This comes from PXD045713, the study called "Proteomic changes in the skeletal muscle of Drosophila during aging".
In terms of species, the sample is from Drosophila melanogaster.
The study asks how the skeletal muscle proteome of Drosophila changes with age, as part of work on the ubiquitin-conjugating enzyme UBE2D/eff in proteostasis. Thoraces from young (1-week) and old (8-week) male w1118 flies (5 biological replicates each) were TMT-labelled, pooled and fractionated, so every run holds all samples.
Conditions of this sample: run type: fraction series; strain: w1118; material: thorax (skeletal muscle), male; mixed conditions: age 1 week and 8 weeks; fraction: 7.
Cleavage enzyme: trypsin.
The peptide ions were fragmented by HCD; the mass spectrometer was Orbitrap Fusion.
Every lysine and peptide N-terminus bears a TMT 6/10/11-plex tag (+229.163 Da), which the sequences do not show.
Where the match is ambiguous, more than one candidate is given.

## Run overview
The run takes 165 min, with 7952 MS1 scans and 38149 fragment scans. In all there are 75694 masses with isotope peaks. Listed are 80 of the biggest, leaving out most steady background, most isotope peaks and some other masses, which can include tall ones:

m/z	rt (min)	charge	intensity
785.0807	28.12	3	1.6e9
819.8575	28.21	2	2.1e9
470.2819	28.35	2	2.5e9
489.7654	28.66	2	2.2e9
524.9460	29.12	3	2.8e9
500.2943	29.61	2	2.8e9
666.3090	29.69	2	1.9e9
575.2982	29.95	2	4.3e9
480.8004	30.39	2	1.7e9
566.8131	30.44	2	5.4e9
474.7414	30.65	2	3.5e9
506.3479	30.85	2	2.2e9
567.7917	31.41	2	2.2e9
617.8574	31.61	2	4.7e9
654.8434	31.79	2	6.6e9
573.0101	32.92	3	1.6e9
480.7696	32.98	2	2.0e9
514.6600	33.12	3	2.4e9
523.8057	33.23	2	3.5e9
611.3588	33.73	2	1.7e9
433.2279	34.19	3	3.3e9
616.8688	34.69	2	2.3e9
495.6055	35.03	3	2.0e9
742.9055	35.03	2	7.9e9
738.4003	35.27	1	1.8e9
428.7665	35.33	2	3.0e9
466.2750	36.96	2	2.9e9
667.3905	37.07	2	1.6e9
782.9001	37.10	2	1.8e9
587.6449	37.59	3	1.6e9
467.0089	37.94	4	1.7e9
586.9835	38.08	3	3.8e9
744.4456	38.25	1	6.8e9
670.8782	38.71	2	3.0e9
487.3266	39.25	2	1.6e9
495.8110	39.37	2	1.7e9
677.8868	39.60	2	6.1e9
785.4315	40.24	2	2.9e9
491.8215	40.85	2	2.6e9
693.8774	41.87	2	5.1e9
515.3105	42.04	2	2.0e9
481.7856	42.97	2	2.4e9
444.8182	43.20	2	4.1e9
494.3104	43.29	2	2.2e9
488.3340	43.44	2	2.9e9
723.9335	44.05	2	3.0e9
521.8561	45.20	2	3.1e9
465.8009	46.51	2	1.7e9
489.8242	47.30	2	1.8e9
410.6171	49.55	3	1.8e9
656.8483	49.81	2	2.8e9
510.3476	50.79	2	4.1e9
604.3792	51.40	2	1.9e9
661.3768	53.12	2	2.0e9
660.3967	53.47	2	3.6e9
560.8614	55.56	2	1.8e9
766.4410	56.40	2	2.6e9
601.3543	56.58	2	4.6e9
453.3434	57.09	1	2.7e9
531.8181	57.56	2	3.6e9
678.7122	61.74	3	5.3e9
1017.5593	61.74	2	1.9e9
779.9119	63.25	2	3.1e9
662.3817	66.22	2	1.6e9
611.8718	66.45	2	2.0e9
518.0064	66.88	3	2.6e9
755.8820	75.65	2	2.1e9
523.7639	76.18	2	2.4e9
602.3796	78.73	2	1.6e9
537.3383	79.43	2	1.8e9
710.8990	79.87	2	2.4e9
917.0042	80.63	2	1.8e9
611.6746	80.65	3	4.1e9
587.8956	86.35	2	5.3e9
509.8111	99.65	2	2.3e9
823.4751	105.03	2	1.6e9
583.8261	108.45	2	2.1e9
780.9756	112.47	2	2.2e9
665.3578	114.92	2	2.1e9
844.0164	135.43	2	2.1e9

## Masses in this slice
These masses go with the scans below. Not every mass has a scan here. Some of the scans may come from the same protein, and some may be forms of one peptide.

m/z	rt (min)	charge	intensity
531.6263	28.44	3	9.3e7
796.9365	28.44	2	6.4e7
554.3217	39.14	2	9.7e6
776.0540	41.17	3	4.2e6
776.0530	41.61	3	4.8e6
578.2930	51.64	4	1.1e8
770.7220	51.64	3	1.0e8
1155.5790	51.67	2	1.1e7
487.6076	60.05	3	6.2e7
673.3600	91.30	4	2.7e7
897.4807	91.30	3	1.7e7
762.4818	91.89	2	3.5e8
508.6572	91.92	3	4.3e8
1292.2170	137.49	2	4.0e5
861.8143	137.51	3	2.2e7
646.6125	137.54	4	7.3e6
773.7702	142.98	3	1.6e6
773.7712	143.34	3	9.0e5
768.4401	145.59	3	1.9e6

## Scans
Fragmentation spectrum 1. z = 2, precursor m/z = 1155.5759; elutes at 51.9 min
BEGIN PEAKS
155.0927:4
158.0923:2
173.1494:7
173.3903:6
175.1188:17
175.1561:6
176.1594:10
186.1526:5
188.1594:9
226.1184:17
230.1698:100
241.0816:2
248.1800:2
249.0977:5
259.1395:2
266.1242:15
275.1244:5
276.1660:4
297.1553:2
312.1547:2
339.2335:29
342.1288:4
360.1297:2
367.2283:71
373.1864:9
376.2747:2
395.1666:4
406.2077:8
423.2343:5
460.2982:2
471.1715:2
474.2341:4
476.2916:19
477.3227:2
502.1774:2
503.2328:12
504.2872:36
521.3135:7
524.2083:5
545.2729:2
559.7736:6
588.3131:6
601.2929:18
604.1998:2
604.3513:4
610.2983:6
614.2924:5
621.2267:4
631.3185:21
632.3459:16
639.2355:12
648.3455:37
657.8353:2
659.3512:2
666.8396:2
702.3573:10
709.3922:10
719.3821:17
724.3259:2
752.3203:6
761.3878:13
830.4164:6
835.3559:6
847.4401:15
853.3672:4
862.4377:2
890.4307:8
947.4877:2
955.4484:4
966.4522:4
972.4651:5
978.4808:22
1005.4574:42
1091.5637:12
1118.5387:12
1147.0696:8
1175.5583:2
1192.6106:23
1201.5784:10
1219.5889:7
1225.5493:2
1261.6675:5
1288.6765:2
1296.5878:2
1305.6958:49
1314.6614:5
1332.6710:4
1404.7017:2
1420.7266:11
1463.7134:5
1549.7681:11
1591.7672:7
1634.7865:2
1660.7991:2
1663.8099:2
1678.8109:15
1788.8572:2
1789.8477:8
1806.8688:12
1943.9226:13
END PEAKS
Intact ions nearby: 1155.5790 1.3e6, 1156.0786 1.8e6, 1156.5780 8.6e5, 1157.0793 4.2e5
Peptide: HHQEEDITIMQAPQFTR, 99%
Protein: Titin (sls, Q9I7U4)
What each peak is: 158.09 y1-NH3, 175.12 y1, 226.12 internal PQ, 230.17 tag ion, 259.14 y2-NH3, 266.12 internal HQ, 276.17 y2, 297.16 internal QAP, 339.23 a1, 367.23 b1, 373.19 internal PQF, 395.17 internal HQE, 406.21 y3-NH3, 423.23 y3, 474.23 internal TIMQ, 476.29 a2, 502.18 internal QEED, 504.29 b2, 524.21 internal HQEE, 601.29 b8-H2O++, 604.35 a3, 610.30 b8++, 631.32 y5-NH3, 632.35 b3, 648.35 y5, 657.84 b9-H2O++, 666.84 b9++, 702.36 y6-NH3, 719.38 y6, 761.39 b4, 830.42 y7-NH3, 847.44 y7, 862.44 a5, 890.43 b5, 972.47 y16++, 978.48 y8, 1005.46 b6, 1091.56 y9, 1118.54 b7, 1147.07 precursor-NH3++, 1192.61 y10, 1201.58 b8-H2O, 1219.59 b8, 1288.68 y11-NH3, 1305.70 y11, 1314.66 b9-H2O, 1332.67 b9, 1420.73 y12, 1463.71 b10, 1549.77 y13, 1591.77 b11, 1660.80 y14-H2O, 1678.81 y14, 1788.86 y15-H2O, 1789.85 y15-NH3, 1806.87 y15, 1943.92 y16

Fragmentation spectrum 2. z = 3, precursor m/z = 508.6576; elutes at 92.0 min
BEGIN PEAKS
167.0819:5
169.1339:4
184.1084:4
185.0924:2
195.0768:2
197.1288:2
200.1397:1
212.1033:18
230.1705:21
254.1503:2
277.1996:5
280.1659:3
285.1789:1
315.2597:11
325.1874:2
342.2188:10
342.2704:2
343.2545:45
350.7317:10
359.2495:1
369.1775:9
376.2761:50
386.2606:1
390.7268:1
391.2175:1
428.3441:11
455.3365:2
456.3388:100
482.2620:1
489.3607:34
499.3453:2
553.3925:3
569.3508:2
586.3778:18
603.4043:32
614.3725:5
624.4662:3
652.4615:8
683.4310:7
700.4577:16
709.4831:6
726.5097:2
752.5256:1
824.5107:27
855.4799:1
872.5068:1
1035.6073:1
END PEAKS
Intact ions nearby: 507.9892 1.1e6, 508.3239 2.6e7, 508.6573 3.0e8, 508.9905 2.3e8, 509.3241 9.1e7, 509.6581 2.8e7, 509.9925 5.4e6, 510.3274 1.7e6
Peptide: LIPVGDPNLK, 99%
Protein: Titin (sls, Q9I7U4)
What each peak is: 169.13 internal PV-CO, 184.11 internal PN-CO, 197.13 internal PV, 212.10 internal PN, 230.17 tag ion, 254.15 internal PVG, 315.26 a1, 325.19 internal PNL, 342.22 y4-NH3++, 343.25 b1, 350.73 y4++, 359.25 y1-NH3, 369.18 internal PVGD, 376.28 y1, 428.34 a2, 456.34 b2, 489.36 y2, 553.39 b3, 586.38 y3-NH3, 603.40 y3, 624.47 a4, 652.46 b4, 683.43 y4-NH3, 700.46 y4, 709.48 b5, 824.51 b6, 855.48 y6-NH3, 872.51 y6, 1035.61 b8

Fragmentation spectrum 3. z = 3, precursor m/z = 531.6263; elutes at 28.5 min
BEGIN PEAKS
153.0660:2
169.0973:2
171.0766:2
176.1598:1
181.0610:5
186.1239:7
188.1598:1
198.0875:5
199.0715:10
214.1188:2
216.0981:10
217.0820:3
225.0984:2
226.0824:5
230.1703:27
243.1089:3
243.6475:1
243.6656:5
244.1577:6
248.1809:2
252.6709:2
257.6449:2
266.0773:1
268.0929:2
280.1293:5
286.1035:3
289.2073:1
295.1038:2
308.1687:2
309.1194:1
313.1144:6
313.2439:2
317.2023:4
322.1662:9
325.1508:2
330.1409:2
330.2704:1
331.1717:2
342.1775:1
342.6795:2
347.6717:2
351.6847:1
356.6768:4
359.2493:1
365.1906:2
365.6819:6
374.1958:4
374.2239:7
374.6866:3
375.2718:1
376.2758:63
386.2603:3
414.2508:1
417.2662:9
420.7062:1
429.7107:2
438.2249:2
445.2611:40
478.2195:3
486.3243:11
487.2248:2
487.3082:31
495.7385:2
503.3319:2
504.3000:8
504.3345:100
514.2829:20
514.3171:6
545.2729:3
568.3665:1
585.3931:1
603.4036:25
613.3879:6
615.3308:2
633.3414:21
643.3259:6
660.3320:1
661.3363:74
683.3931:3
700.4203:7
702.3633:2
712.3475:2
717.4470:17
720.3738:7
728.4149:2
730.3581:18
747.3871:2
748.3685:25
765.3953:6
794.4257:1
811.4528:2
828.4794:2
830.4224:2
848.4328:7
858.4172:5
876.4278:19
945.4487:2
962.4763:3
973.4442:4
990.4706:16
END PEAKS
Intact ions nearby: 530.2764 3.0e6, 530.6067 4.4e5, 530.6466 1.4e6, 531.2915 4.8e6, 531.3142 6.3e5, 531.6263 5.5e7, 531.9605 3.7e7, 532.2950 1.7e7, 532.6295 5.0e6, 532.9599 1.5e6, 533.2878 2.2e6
Peptide: SGASESQNVQK, 99%
Protein: Titin (sls, Q9I7U4)
What each peak is: 186.12 internal NV-CO, 198.09 internal SQ-H2O, 199.07 internal SE-H2O, 214.12 internal NV, 216.10 internal SQ, 217.08 internal SE, 230.17 tag ion, 243.11 internal QN, 244.16 y2-NH3++, 252.67 y2++, 289.21 a1, 317.20 b1, 330.14 internal SQN, 342.18 internal QNV, 359.25 y1-NH3, 374.22 b2, 376.28 y1, 417.27 a3, 445.26 b3, 486.32 y2-H2O, 487.31 y2-NH3, 504.33 y2, 514.28 b4-H2O, 585.39 y3-H2O, 603.40 y3, 633.34 a5, 643.33 b5-H2O, 661.34 b5, 700.42 y4-NH3, 717.45 y4, 720.37 a6, 730.36 b6-H2O, 748.37 b6, 828.48 y5-NH3, 848.43 a7, 858.42 b7-H2O, 876.43 b7, 962.48 a8, 973.44 b8-NH3, 990.47 b8

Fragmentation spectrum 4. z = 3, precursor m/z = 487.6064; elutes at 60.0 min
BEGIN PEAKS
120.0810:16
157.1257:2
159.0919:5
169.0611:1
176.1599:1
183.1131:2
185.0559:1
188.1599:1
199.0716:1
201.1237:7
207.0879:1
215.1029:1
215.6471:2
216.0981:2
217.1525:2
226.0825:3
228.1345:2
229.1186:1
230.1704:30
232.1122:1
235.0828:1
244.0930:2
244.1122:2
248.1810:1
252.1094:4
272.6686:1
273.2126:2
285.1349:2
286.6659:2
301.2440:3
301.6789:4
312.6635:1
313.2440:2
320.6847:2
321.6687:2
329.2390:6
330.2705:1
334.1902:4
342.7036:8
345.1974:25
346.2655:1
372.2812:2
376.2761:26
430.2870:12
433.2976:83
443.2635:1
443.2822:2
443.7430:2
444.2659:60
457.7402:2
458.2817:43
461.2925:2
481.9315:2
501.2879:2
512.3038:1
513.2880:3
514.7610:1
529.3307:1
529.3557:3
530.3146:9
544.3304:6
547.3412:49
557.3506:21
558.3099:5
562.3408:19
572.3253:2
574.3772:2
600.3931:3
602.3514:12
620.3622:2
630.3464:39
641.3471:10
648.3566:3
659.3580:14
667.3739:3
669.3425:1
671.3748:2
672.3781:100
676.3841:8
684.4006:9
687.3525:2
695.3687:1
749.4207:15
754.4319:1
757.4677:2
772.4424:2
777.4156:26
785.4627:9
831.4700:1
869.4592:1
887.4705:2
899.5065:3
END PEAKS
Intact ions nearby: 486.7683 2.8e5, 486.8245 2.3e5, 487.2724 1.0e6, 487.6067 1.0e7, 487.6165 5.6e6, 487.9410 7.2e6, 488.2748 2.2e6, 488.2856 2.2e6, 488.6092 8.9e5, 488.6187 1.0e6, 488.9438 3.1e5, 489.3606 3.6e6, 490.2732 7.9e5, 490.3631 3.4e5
Peptide: VDWFHNGK, 99%
Protein: Titin (sls, Q9I7U4)
What each peak is: 120.08 Imm-F, 159.09 Imm-W, 217.15 y2++, 230.17 tag ion, 252.11 internal HN, 285.13 internal FH, 301.24 a1, 329.24 b1, 334.19 y4-NH3++, 342.70 y4++, 376.28 y1, 433.30 y2, 444.27 b2, 457.74 b5++, 481.93 precursor-NH3+++, 514.76 b6++, 529.33 y3-H2O, 530.31 y3-NH3, 547.34 y3, 602.35 a3, 630.35 b3, 667.37 y4-NH3, 684.40 y4, 749.42 a4, 777.42 b4, 831.47 y5

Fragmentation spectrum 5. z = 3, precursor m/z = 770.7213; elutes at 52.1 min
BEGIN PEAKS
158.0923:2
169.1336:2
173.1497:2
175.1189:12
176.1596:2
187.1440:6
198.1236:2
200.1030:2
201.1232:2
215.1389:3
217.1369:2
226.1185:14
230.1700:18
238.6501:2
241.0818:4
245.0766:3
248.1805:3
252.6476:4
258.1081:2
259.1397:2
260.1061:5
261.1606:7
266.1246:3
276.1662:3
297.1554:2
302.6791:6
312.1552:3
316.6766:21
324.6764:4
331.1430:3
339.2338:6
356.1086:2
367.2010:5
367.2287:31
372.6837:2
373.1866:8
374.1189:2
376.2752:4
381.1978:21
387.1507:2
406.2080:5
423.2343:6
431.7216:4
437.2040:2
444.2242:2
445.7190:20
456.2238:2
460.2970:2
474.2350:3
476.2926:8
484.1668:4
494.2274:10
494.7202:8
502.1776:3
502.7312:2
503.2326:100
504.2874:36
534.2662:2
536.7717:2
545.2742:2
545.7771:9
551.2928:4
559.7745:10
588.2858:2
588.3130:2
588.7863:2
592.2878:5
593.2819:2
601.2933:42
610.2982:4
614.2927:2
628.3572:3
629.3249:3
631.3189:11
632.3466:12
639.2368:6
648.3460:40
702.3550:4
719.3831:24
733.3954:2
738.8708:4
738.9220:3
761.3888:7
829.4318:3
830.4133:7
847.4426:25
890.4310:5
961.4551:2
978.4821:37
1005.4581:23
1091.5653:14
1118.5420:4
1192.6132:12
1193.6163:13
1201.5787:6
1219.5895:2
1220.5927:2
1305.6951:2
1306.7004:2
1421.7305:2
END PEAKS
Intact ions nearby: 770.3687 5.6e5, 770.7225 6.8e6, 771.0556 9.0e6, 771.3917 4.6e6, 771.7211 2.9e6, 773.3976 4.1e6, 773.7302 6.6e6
Same neutral mass as scan 1, at another charge and at about the same time. Shared peaks include that scan's y3, y5, y6, y7, y8, y9, y10 and y11.
Peptide: HHQEEDITIMQAPQFTR, 99%
Protein: Titin (sls, Q9I7U4)
What each peak is: 158.09 y1-NH3, 175.12 y1, 187.14 internal IT-CO, 198.12 internal PQ-CO, 200.10 internal QA, 215.14 internal IT, 226.12 internal PQ, 230.17 tag ion, 245.08 internal ED, 252.65 b2++, 258.11 internal QE, 259.14 y2-NH3, 260.11 internal MQ, 266.12 internal HQ, 276.17 y2, 297.16 internal QAP, 316.68 b3++, 324.68 y5++, 331.14 internal MQA, 339.23 a1, 356.11 internal EED-H2O, 367.23 b1, 372.68 b4-NH3++, 373.19 internal PQF, 374.12 internal EED, 381.20 b4++, 387.15 internal QEE, 406.21 y3-NH3, 423.23 y3, 437.20 b5-NH3++, 444.22 internal IMQA, 445.72 b5++, 474.24 internal TIMQ, 476.29 a2, 494.23 b6-H2O++, 494.72 b6-NH3++, 502.18 internal QEED, 503.23 b6++, 504.29 b2, 534.27 y4-NH3, 551.29 y4, 559.77 b7++, 601.29 b8-H2O++, 610.30 b8++, 631.32 y5-NH3, 632.35 b3, 648.35 y5, 702.36 y6-NH3, 719.38 y6, 733.40 a4, 761.39 b4, 829.43 y7-H2O, 830.41 y7-NH3, 847.44 y7, 890.43 b5, 961.46 y8-NH3, 978.48 y8, 1005.46 b6, 1091.57 y9, 1118.54 b7, 1192.61 y10, 1193.62 y10 M+1, 1201.58 b8-H2O, 1219.59 b8, 1220.59 b8 M+1, 1305.70 y11, 1306.70 y11 M+1

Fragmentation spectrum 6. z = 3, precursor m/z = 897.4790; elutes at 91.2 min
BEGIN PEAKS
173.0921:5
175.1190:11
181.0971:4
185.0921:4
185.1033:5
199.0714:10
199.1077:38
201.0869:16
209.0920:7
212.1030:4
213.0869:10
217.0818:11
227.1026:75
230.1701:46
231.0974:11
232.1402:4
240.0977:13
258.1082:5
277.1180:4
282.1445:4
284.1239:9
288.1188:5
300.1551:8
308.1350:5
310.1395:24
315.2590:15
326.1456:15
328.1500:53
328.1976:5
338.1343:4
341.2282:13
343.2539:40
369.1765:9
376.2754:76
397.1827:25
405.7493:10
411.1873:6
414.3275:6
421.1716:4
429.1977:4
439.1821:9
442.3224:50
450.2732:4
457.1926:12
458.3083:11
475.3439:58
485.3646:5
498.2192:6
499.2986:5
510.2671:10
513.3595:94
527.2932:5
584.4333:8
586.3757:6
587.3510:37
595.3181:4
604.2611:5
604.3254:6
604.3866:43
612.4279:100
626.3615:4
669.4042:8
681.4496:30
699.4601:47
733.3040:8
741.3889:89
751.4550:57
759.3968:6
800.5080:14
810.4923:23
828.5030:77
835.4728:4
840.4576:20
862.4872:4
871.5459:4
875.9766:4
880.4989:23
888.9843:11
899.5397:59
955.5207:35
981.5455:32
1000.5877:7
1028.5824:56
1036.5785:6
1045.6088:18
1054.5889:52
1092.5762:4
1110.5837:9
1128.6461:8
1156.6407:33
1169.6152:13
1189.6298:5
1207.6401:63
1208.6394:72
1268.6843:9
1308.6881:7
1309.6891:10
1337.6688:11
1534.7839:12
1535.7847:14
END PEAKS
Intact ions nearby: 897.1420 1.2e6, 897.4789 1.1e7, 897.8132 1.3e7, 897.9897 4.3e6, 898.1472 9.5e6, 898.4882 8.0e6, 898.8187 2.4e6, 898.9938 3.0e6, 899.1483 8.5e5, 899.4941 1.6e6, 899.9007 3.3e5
Peptide: IVAVSEAEQPETPETEFEVK, 99%
Protein: Titin (sls, Q9I7U4)
What each peak is: 173.09 internal EA-CO, 181.10 internal TP-H2O, 199.07 internal SE-H2O, 199.11 internal TP, 201.09 internal EA, 209.09 internal PE-H2O, 213.09 internal ET-H2O, 217.08 internal SE, 227.10 internal PE, 230.17 tag ion, 231.10 internal ET, 240.10 internal EQ-H2O, 258.11 internal EQ, 277.12 internal EF, 288.12 internal SEA, 310.14 internal PET-H2O, 315.26 a1, 328.15 internal PET, 343.25 b1, 376.28 y1, 414.33 a2, 429.20 internal TPET, 442.32 b2, 457.19 internal ETPE, 475.34 y2, 485.36 a3, 513.36 b3, 584.43 a4, 586.38 y3-H2O, 595.32 y8-H2O++, 604.26 internal PETEF, 604.33 y8++, 604.39 y3, 612.43 b4, 681.45 b5-H2O, 699.46 b5, 733.30 internal PETEFE, 751.46 y4, 800.51 a6, 810.49 b6-H2O, 828.50 b6, 862.49 y5-H2O, 871.55 a7, 880.50 y5, 899.54 b7, 981.55 y6, 1000.59 a8, 1028.58 b8, 1092.58 y7-H2O, 1110.58 y7, 1128.65 a9, 1156.64 b9, 1189.63 y8-H2O, 1207.64 y8, 1208.64 y8 M+1, 1308.69 y9, 1309.69 y9 M+1, 1534.78 y11, 1535.78 y11 M+1

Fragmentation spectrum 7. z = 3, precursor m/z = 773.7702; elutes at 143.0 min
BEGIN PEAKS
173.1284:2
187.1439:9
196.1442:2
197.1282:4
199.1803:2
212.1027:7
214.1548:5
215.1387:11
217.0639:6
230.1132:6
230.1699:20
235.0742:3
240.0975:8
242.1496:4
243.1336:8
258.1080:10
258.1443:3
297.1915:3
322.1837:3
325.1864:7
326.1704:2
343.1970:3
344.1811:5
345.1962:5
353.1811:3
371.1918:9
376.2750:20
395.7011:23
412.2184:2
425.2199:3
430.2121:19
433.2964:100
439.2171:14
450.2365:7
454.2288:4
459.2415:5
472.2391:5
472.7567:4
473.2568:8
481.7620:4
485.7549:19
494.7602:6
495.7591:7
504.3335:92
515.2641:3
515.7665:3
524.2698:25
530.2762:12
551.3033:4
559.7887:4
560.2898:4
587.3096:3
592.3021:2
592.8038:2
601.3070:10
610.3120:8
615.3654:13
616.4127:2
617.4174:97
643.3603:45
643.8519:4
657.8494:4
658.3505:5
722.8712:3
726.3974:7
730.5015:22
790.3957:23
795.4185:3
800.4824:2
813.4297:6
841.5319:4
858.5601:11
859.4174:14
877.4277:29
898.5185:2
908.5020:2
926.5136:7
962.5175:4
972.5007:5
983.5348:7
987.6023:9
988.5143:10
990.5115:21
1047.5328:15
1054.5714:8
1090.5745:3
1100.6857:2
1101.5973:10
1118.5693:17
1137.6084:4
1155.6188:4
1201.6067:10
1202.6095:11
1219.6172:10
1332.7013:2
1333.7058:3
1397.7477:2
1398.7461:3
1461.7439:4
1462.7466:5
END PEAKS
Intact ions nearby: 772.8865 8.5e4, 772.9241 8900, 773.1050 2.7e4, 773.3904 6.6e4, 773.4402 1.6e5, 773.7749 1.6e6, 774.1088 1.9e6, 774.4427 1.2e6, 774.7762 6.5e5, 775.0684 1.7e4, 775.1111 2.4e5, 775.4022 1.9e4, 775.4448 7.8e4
Peptide: DQGIM[Oxidation]SLGATLEQIIAGK, 99%
Protein: Titin (sls, Q9I7U4)
What each peak is: 187.14 internal TL-CO, 197.13 internal TL-H2O, 212.10 internal GAT-H2O, 214.15 internal QI-CO, 215.14 internal TL, 217.06 internal M[Oxidation]S-H2O, 230.11 internal GAT, 230.17 tag ion, 235.07 internal M[Oxidation]S, 240.10 internal EQ-H2O, 242.15 internal QI, 243.13 internal LE, 258.11 internal EQ, 258.14 internal SLG, 326.17 internal TLE-H2O, 343.20 internal LGAT, 344.18 internal TLE, 345.20 b1, 353.18 internal LEQ-H2O, 371.19 internal LEQ, 376.28 y1, 433.30 y2, 472.24 internal TLEQ, 473.26 b2, 504.33 y3, 530.28 b3, 615.37 a4, 617.42 y4, 643.36 b4, 726.40 b5-CH4SO, 730.50 y5, 790.40 b5, 813.43 b6-CH4SO, 841.53 y6-NH3, 858.56 y6, 859.42 b6-H2O, 877.43 b6, 926.51 b7-CH4SO, 962.52 a7, 972.50 b7-H2O, 983.53 b8-CH4SO, 987.60 y7, 990.51 b7, 1047.53 b8, 1054.57 b9-CH4SO, 1090.57 a9, 1100.69 y8, 1118.57 b9, 1155.62 b10-CH4SO, 1201.61 b10-H2O, 1202.61 b10-H2O M+1, 1219.62 b10, 1332.70 b11, 1333.71 b11 M+1, 1397.75 b12-CH4SO, 1398.75 b12-CH4SO M+1, 1461.74 b12, 1462.75 b12 M+1

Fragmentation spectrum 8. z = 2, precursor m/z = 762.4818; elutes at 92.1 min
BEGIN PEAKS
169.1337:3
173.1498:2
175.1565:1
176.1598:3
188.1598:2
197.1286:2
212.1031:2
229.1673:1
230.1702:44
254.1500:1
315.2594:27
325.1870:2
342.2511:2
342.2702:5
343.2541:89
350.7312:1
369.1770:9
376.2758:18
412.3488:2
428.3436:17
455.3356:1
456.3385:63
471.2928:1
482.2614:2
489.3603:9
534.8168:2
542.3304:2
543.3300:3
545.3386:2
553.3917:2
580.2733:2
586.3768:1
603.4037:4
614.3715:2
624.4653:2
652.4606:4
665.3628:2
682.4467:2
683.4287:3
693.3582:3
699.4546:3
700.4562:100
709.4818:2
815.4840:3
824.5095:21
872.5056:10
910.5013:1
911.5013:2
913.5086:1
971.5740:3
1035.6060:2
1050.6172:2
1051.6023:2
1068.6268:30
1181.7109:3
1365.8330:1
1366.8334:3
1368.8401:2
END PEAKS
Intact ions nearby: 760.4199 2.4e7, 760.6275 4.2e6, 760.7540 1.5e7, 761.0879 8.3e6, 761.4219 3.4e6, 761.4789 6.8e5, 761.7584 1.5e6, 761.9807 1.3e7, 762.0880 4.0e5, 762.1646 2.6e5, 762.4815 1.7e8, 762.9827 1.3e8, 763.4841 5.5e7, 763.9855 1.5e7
Same neutral mass as scan 2, at another charge and at about the same time. The peaks in common include that scan's b5, b6, b8, y1, y2, y3, y4 and y6.
Peptide: LIPVGDPNLK, 99%
Protein: Titin (sls, Q9I7U4)
What each peak is: 169.13 internal PV-CO, 197.13 internal PV, 212.10 internal PN, 230.17 tag ion, 254.15 internal PVG, 315.26 a1, 325.19 internal PNL, 343.25 b1, 369.18 internal PVGD, 376.28 y1, 428.34 a2, 456.34 b2, 489.36 y2, 534.82 y8++, 553.39 b3, 580.27 internal PVGDPN, 586.38 y3-NH3, 603.40 y3, 624.47 a4, 652.46 b4, 682.45 y4-H2O, 683.43 y4-NH3, 700.46 y4, 709.48 b5, 815.48 y5, 824.51 b6, 872.51 y6, 971.57 y7, 1035.61 b8, 1050.62 y8-H2O, 1051.60 y8-NH3, 1068.63 y8, 1181.71 y9

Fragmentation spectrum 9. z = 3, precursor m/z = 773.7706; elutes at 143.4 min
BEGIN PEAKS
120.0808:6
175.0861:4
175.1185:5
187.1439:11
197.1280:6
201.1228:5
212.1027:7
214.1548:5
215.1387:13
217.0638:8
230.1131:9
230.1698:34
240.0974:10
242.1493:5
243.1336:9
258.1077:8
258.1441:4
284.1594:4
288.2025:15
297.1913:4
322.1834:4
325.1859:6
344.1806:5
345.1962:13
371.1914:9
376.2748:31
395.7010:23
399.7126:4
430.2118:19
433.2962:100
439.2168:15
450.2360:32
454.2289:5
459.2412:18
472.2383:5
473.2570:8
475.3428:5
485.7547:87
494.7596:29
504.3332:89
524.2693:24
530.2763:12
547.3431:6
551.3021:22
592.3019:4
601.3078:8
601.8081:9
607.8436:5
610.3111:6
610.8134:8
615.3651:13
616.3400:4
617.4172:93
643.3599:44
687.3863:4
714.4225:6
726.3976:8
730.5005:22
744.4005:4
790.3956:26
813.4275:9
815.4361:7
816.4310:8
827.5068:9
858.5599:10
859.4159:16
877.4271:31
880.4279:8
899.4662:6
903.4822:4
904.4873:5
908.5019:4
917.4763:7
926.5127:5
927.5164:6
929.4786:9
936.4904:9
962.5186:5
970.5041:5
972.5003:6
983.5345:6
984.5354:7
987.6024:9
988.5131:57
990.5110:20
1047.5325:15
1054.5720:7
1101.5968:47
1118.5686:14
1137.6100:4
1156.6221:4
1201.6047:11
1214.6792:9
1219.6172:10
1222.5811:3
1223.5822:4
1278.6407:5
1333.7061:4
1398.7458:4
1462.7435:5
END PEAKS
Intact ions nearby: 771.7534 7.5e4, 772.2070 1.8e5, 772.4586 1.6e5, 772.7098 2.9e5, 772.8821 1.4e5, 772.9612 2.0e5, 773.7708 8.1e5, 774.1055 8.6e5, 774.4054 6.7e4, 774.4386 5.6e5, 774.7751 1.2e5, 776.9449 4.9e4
Same precursor as scan 7 and at about the same time. The peaks in common include that scan's b10, y1, y2, y3, y4, y5, y6 and y7.
Peptide: DQGIM[Oxidation]SLGATLEQIIAGK, 99%
Protein: Titin (sls, Q9I7U4)
What each peak is: 187.14 internal TL-CO, 197.13 internal TL-H2O, 201.12 internal SL, 212.10 internal GAT-H2O, 214.15 internal QI-CO, 215.14 internal TL, 230.11 internal GAT, 230.17 tag ion, 240.10 internal EQ-H2O, 242.15 internal QI, 243.13 internal LE, 258.11 internal EQ, 258.14 internal SLG, 344.18 internal TLE, 345.20 b1, 371.19 internal LEQ, 376.27 y1, 433.30 y2, 472.24 internal TLEQ, 473.26 b2, 504.33 y3, 530.28 b3, 615.37 a4, 617.42 y4, 643.36 b4, 726.40 b5-CH4SO, 730.50 y5, 790.40 b5, 813.43 b6-CH4SO, 858.56 y6, 859.42 b6-H2O, 877.43 b6, 926.51 b7-CH4SO, 962.52 a7, 972.50 b7-H2O, 983.53 b8-CH4SO, 984.54 b8-CH4SO M+1, 987.60 y7, 990.51 b7, 1047.53 b8, 1054.57 b9-CH4SO, 1118.57 b9, 1201.60 b10-H2O, 1219.62 b10

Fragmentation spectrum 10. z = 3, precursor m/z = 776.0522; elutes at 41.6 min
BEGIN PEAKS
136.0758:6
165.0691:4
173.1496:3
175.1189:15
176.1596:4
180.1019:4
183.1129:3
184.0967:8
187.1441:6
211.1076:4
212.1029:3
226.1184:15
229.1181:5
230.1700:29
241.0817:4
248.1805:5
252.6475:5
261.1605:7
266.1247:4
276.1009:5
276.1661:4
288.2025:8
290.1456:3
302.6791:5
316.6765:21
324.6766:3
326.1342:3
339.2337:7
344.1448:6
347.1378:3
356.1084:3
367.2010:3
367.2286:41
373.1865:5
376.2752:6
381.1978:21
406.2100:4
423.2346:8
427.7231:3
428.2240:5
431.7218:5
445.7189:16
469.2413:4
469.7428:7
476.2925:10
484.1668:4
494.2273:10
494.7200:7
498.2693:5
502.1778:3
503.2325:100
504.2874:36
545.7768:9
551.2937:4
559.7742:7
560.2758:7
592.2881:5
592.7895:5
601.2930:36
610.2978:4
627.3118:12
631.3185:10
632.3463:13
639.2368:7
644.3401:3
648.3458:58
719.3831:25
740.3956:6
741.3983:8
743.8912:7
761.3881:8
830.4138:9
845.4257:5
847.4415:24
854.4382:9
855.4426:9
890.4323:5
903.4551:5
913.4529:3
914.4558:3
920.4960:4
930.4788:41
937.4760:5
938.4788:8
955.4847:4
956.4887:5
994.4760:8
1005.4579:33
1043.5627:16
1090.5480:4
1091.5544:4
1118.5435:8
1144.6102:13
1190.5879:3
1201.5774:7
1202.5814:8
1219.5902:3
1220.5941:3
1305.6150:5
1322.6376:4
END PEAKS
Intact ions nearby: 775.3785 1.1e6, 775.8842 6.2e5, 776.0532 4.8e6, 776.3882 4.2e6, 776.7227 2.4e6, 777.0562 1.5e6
Relative to scan 5, the neutral mass is about 15.99 Da heavier. The peaks in common include scan 5's y1, y2, y3, y4, y5, y5++, y6 and y7. Shifted by that mass: that scan's y8 to 994.48.
Peptide: HHQEEDITIM[Oxidation]QAPQFTR, 99%
Protein: Titin (sls, Q9I7U4)
What each peak is: 175.12 y1, 226.12 internal PQ, 229.12 internal DI, 230.17 tag ion, 252.65 b2++, 266.12 internal HQ, 276.10 internal M[Oxidation]Q, 276.17 y2, 316.68 b3++, 324.68 y5++, 339.23 a1, 347.14 internal M[Oxidation]QA, 367.23 b1, 373.19 internal PQF, 381.20 b4++, 406.21 y3-NH3, 423.23 y3, 445.72 b5++, 476.29 a2, 494.23 b6-H2O++, 494.72 b6-NH3++, 502.18 internal QEED, 503.23 b6++, 504.29 b2, 551.29 y4, 559.77 b7++, 560.28 b7++ M+1, 601.29 b8-H2O++, 610.30 b8++, 631.32 y5-NH3, 632.35 b3, 648.35 y5, 719.38 y6, 761.39 b4, 830.41 y7-NH3, 847.44 y7, 890.43 b5, 930.48 y8-CH4SO, 994.48 y8, 1005.46 b6, 1043.56 y9-CH4SO, 1090.55 a7, 1091.55 a7 M+1, 1118.54 b7, 1144.61 y10-CH4SO, 1190.59 y10-H2O, 1201.58 b8-H2O, 1202.58 b8-H2O M+1, 1219.59 b8, 1220.59 b8 M+1

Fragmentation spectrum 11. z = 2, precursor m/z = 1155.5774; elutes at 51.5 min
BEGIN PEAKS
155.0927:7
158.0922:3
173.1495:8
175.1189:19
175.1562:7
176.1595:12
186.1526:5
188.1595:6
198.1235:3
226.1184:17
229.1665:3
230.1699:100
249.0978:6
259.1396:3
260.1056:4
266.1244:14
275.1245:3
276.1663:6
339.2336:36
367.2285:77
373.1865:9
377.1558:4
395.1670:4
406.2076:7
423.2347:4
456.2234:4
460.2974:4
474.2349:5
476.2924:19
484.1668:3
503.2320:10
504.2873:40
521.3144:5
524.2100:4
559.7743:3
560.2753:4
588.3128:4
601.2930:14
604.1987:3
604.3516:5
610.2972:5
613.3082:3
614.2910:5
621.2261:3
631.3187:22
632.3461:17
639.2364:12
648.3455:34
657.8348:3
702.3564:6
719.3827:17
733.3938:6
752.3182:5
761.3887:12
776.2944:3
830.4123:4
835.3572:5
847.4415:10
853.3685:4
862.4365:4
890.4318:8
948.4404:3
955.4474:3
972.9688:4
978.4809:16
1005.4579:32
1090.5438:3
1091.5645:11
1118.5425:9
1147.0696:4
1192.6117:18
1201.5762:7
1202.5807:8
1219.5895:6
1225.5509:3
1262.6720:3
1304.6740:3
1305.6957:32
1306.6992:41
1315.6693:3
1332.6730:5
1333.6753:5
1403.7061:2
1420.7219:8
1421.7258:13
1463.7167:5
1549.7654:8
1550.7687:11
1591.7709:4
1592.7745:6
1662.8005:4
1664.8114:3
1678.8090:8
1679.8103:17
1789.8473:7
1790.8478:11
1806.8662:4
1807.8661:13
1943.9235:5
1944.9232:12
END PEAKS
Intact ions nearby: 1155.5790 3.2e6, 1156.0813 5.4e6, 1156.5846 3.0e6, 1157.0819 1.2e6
Same neutral mass as scan 5, in a different charge state. Recurring here: scan 5's y3, y5, y6, y7, y8, y9, y10 and y11.
Peptide: HHQEEDITIMQAPQFTR, 99%
Protein: Titin (sls, Q9I7U4)
What each peak is: 158.09 y1-NH3, 175.12 y1, 198.12 internal PQ-CO, 226.12 internal PQ, 230.17 tag ion, 259.14 y2-NH3, 260.11 internal MQ, 266.12 internal HQ, 276.17 y2, 339.23 a1, 367.23 b1, 373.19 internal PQF, 377.16 internal HQE-H2O, 395.17 internal HQE, 406.21 y3-NH3, 423.23 y3, 474.23 internal TIMQ, 476.29 a2, 504.29 b2, 524.21 internal HQEE, 601.29 b8-H2O++, 604.35 a3, 610.30 b8++, 631.32 y5-NH3, 632.35 b3, 648.35 y5, 657.83 b9-H2O++, 702.36 y6-NH3, 719.38 y6, 733.39 a4, 761.39 b4, 830.41 y7-NH3, 847.44 y7, 862.44 a5, 890.43 b5, 978.48 y8, 1005.46 b6, 1090.54 a7, 1091.56 y9, 1118.54 b7, 1147.07 precursor-NH3++, 1192.61 y10, 1201.58 b8-H2O, 1202.58 b8-H2O M+1, 1219.59 b8, 1304.67 a9, 1305.70 y11, 1306.70 y11 M+1, 1332.67 b9, 1333.68 b9 M+1, 1403.71 y12-NH3, 1420.72 y12, 1421.73 y12 M+1, 1463.72 b10, 1549.77 y13, 1550.77 y13 M+1, 1591.77 b11, 1592.77 b11 M+1, 1662.80 b12, 1678.81 y14, 1789.85 y15-NH3, 1790.85 y15-NH3 M+1, 1806.87 y15, 1943.92 y16

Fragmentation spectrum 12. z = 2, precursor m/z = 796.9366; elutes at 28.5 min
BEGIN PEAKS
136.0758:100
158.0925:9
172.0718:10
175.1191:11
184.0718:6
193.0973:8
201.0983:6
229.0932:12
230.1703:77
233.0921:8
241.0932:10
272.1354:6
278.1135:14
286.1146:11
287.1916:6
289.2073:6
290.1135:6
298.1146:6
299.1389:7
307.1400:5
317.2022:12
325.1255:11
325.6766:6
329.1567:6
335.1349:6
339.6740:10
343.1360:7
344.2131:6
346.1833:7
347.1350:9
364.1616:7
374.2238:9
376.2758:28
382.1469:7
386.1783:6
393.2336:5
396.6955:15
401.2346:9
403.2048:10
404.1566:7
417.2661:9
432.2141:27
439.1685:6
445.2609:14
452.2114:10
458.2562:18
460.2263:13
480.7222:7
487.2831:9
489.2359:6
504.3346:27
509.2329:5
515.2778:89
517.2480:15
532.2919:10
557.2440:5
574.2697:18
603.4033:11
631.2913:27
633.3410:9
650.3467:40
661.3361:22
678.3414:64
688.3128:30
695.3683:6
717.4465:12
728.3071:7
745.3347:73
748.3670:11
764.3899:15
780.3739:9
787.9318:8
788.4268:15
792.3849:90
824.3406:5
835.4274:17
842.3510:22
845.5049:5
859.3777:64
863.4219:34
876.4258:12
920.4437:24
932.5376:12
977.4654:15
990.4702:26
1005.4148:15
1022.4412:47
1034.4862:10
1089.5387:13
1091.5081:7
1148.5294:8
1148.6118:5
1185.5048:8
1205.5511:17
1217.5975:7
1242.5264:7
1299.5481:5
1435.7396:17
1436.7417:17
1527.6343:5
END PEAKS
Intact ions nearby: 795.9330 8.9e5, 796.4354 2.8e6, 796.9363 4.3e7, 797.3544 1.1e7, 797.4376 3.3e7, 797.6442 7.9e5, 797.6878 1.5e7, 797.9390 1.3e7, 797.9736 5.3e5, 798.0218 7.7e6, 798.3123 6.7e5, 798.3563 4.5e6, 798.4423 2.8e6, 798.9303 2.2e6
The same neutral mass as scan 3, in a different charge state and at about the same time. Recurring here: that scan's b5, b6, b7, b8, y1, y2, y3 and y4.
Peptide: SGASESQNVQK, 99%
Protein: Titin (sls, Q9I7U4)
What each peak is: 230.17 tag ion, 289.21 a1, 317.20 b1, 374.22 b2, 376.28 y1, 417.27 a3, 445.26 b3, 458.26 y6-NH3++, 504.33 y2, 532.29 b4, 603.40 y3, 633.34 a5, 661.34 b5, 717.45 y4, 748.37 b6, 787.93 precursor-H2O++, 788.43 precursor-NH3++, 845.50 y5, 876.43 b7, 932.54 y6, 990.47 b8, 1089.54 b9, 1148.61 y8, 1217.60 b10

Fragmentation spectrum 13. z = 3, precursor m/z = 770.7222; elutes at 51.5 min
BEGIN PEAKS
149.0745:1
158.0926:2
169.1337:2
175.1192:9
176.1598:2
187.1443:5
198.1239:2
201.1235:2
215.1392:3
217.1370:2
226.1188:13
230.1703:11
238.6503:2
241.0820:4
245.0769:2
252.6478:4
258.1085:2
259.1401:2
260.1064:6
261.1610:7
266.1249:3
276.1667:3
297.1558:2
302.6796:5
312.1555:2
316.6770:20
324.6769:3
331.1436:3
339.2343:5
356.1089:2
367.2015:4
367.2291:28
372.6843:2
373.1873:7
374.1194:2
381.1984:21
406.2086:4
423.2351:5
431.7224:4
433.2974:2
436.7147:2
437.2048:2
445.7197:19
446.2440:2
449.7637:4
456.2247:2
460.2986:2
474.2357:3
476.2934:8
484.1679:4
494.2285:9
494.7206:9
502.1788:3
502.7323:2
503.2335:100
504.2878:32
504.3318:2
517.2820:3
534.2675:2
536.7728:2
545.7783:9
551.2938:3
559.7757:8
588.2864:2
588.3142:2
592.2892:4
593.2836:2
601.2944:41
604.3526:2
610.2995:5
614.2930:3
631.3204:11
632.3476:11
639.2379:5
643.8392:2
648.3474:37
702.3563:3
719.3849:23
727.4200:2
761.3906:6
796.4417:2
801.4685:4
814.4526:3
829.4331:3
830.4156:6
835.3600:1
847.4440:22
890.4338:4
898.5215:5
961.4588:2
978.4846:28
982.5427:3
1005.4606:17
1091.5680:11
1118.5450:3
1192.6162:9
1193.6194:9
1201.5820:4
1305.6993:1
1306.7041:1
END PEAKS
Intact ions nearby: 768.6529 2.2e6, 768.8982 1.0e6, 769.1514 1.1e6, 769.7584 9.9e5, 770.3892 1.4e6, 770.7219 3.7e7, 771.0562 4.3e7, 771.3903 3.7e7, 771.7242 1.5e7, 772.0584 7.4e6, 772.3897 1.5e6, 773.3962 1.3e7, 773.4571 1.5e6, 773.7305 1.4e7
The same precursor as scan 5. Recurring here: that scan's y5, y5++, y6, y7, y8, y9, y10 and y11.
Peptide: HHQEEDITIMQAPQFTR, 99%
Protein: Titin (sls, Q9I7U4)
What each peak is: 158.09 y1-NH3, 175.12 y1, 187.14 internal IT-CO, 198.12 internal PQ-CO, 215.14 internal IT, 226.12 internal PQ, 230.17 tag ion, 245.08 internal ED, 252.65 b2++, 258.11 internal QE, 259.14 y2-NH3, 260.11 internal MQ, 266.12 internal HQ, 276.17 y2, 297.16 internal QAP, 316.68 b3++, 324.68 y5++, 331.14 internal MQA, 339.23 a1, 356.11 internal EED-H2O, 367.23 b1, 372.68 b4-NH3++, 373.19 internal PQF, 374.12 internal EED, 381.20 b4++, 406.21 y3-NH3, 423.24 y3, 436.71 b5-H2O++, 437.20 b5-NH3++, 445.72 b5++, 474.24 internal TIMQ, 476.29 a2, 494.23 b6-H2O++, 494.72 b6-NH3++, 502.18 internal QEED, 503.23 b6++, 504.29 b2, 534.27 y4-NH3, 551.29 y4, 559.78 b7++, 601.29 b8-H2O++, 604.35 a3, 610.30 b8++, 631.32 y5-NH3, 632.35 b3, 648.35 y5, 702.36 y6-NH3, 719.38 y6, 761.39 b4, 829.43 y7-H2O, 830.42 y7-NH3, 847.44 y7, 890.43 b5, 961.46 y8-NH3, 978.48 y8, 1005.46 b6, 1091.57 y9, 1118.55 b7, 1192.62 y10, 1193.62 y10 M+1, 1201.58 b8-H2O, 1305.70 y11, 1306.70 y11 M+1

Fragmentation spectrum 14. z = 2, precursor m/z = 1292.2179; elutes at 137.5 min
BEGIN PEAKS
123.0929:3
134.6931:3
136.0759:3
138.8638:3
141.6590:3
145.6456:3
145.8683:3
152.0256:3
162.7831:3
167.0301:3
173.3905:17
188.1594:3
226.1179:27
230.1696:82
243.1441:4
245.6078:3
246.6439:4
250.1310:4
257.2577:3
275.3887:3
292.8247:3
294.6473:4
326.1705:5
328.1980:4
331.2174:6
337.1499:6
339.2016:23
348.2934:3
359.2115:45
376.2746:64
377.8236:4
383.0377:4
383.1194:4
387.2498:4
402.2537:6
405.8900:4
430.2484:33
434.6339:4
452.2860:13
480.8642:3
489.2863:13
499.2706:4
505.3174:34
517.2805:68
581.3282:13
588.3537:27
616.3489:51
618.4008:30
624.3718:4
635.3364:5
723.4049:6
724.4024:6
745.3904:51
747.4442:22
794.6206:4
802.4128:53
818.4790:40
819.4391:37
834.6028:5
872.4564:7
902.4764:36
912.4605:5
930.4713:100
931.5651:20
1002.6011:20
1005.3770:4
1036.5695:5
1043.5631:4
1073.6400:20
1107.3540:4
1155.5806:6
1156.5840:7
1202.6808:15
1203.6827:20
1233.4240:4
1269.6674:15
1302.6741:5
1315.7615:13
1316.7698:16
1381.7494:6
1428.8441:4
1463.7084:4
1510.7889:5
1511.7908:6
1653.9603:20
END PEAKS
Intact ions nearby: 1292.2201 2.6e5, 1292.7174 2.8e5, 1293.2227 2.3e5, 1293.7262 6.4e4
Peptide: EASVEGQPQLLEAAIAEIEK, 99%
Protein: Titin (sls, Q9I7U4)
What each peak is: 226.12 internal QP, 230.17 tag ion, 331.22 a1, 339.20 internal PQL, 359.21 b1, 376.27 y1, 402.25 a2, 430.25 b2, 452.29 internal PQLL, 489.29 a3, 499.27 b3-H2O, 505.32 y2, 517.28 b3, 581.33 internal PQLLE, 588.35 a4, 616.35 b4, 618.40 y3, 745.39 b5, 747.44 y4, 802.41 b6, 818.48 y5, 902.48 a7, 912.46 b7-H2O, 930.47 b7, 931.57 y6, 1002.60 y7, 1073.64 y8, 1155.58 b9, 1156.58 b9 M+1, 1202.68 y9, 1203.68 y9 M+1, 1315.76 y10, 1316.77 y10 M+1, 1381.75 b11, 1428.84 y11, 1510.79 b12, 1511.79 b12 M+1, 1653.96 y13

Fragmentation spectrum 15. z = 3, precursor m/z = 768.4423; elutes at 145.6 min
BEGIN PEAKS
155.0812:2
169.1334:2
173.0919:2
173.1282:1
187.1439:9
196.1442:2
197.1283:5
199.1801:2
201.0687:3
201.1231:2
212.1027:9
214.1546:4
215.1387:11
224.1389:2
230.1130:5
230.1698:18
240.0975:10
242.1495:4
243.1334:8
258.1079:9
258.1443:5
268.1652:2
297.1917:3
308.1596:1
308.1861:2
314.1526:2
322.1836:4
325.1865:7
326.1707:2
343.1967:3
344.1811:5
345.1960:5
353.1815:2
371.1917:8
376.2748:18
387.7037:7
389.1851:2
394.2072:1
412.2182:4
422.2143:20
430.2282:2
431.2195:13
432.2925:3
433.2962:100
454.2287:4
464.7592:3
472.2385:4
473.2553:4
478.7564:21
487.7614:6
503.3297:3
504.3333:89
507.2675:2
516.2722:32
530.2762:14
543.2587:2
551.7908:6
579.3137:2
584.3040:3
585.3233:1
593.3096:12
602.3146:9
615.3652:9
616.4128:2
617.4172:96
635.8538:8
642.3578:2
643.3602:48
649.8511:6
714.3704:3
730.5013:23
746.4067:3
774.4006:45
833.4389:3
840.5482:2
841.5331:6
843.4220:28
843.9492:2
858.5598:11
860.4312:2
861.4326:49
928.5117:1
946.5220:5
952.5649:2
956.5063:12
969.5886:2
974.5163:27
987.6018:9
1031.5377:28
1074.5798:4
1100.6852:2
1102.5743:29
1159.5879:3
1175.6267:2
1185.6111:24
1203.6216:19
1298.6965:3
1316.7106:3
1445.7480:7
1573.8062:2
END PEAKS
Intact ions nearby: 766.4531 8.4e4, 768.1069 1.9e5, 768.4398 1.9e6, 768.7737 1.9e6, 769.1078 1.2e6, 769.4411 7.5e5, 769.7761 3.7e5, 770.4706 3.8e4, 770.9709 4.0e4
Relative to scan 7, the neutral mass is about 15.98 Da lighter. Shared peaks include that scan's y1, y2, y3, y4, y5, y6, y7 and y8. Moved by the same mass: that scan's b5 to 774.40, b6 to 861.43, b7 to 974.52, b8 to 1031.54, b9 to 1102.57.
Peptide: DQGIMSLGATLEQIIAGK, 99%
Protein: Titin (sls, Q9I7U4)
What each peak is: 155.08 internal AT-H2O, 173.09 internal AT, 173.13 internal SL-CO, 187.14 internal TL-CO, 197.13 internal TL-H2O, 201.12 internal SL, 212.10 internal GAT-H2O, 214.15 internal QI-CO, 215.14 internal TL, 230.11 internal GAT, 230.17 tag ion, 240.10 internal EQ-H2O, 242.15 internal QI, 243.13 internal LE, 258.11 internal EQ, 258.14 internal SLG, 326.17 internal TLE-H2O, 343.20 internal LGAT, 344.18 internal TLE, 345.20 b1, 353.18 internal LEQ-H2O, 371.19 internal LEQ, 376.27 y1, 389.19 internal GIMS, 433.30 y2, 472.24 internal TLEQ, 473.26 b2, 504.33 y3, 530.28 b3, 615.37 a4, 617.42 y4, 643.36 b4, 730.50 y5, 746.41 a5, 774.40 b5, 833.44 a6, 841.53 y6-NH3, 843.42 b6-H2O, 858.56 y6, 861.43 b6, 946.52 a7, 956.51 b7-H2O, 969.59 y7-H2O, 974.52 b7, 987.60 y7, 1031.54 b8, 1074.58 a9, 1100.69 y8, 1102.57 b9, 1175.63 a10, 1185.61 b10-H2O, 1203.62 b10, 1298.70 b11-H2O, 1316.71 b11, 1445.75 b12, 1573.81 b13

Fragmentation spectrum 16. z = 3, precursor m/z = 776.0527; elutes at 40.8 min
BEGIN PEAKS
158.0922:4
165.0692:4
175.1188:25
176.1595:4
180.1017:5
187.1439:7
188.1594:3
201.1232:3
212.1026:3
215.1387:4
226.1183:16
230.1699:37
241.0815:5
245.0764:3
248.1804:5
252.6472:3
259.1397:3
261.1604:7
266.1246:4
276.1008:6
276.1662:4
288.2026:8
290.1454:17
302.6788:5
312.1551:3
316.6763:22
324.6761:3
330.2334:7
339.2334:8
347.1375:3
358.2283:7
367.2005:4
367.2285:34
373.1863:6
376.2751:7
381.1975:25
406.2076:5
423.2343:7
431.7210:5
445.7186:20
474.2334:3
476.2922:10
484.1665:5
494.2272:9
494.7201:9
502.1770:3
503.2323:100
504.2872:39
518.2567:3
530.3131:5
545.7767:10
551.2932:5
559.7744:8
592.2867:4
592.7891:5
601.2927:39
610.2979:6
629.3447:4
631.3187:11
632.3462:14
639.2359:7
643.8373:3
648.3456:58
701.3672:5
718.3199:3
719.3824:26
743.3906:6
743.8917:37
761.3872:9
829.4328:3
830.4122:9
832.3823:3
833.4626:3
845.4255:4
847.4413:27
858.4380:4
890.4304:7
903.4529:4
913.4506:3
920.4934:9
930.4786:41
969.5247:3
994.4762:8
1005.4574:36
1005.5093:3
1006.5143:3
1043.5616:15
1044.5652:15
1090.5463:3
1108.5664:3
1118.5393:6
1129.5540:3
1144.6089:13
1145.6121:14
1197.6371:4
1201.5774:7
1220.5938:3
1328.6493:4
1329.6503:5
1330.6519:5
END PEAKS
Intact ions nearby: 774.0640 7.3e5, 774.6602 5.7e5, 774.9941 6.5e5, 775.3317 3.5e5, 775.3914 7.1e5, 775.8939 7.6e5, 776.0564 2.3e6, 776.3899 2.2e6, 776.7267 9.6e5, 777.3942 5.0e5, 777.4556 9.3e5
Same precursor as scan 10. Shared peaks include that scan's y2, y3, y4, y5, y5++, y6, y7 and y8.
Peptide: HHQEEDITIM[Oxidation]QAPQFTR, 99%
Protein: Titin (sls, Q9I7U4)
What each peak is: 158.09 y1-NH3, 175.12 y1, 187.14 internal IT-CO, 215.14 internal IT, 226.12 internal PQ, 230.17 tag ion, 245.08 internal ED, 252.65 b2++, 259.14 y2-NH3, 266.12 internal HQ, 276.10 internal M[Oxidation]Q, 276.17 y2, 316.68 b3++, 324.68 y5++, 339.23 a1, 347.14 internal M[Oxidation]QA, 367.23 b1, 373.19 internal PQF, 381.20 b4++, 406.21 y3-NH3, 423.23 y3, 445.72 b5++, 474.23 internal PQFT, 476.29 a2, 494.23 b6-H2O++, 494.72 b6-NH3++, 502.18 internal QEED, 503.23 b6++, 504.29 b2, 551.29 y4, 559.77 b7++, 601.29 b8-H2O++, 610.30 b8++, 631.32 y5-NH3, 632.35 b3, 648.35 y5, 701.37 y6-H2O, 719.38 y6, 761.39 b4, 829.43 y7-H2O, 830.41 y7-NH3, 847.44 y7, 890.43 b5, 930.48 y8-CH4SO, 994.48 y8, 1005.46 b6, 1043.56 y9-CH4SO, 1044.57 y9-CH4SO M+1, 1090.55 a7, 1118.54 b7, 1144.61 y10-CH4SO, 1145.61 y10-CH4SO M+1, 1201.58 b8-H2O

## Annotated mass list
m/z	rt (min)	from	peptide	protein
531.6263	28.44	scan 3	SGASESQNVQK	sls
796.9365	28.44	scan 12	SGASESQNVQK	sls
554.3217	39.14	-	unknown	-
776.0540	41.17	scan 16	HHQEEDITIM[Oxidation]QAPQFTR	sls
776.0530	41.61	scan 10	HHQEEDITIM[Oxidation]QAPQFTR	sls
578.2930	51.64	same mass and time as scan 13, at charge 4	HHQEEDITIMQAPQFTR	sls
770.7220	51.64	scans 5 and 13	HHQEEDITIMQAPQFTR	sls
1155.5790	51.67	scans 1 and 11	HHQEEDITIMQAPQFTR	sls
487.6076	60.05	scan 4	VDWFHNGK	sls
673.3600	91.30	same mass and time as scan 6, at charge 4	IVAVSEAEQPETPETEFEVK	sls
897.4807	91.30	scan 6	IVAVSEAEQPETPETEFEVK	sls
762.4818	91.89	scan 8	LIPVGDPNLK	sls
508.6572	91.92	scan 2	LIPVGDPNLK	sls
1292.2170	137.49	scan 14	EASVEGQPQLLEAAIAEIEK	sls
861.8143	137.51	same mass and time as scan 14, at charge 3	EASVEGQPQLLEAAIAEIEK	sls
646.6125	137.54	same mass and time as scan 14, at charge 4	EASVEGQPQLLEAAIAEIEK	sls
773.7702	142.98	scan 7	DQGIM[Oxidation]SLGATLEQIIAGK	sls
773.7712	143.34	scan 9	DQGIM[Oxidation]SLGATLEQIIAGK	sls
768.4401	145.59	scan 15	DQGIMSLGATLEQIIAGK	sls

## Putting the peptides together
- Scans 1, 2, 3, 4, 5, 6, 7, 8, 9, 10, 11, 12, 13, 14, 15 and 16: 7 peptides of Titin (sls, Q9I7U4). These scans cover residues 1279-1295, 2380-2389, 3572-3579, 4940-4957, 5999-6018, 6390-6409 and 7307-7317 of its 18141 residues.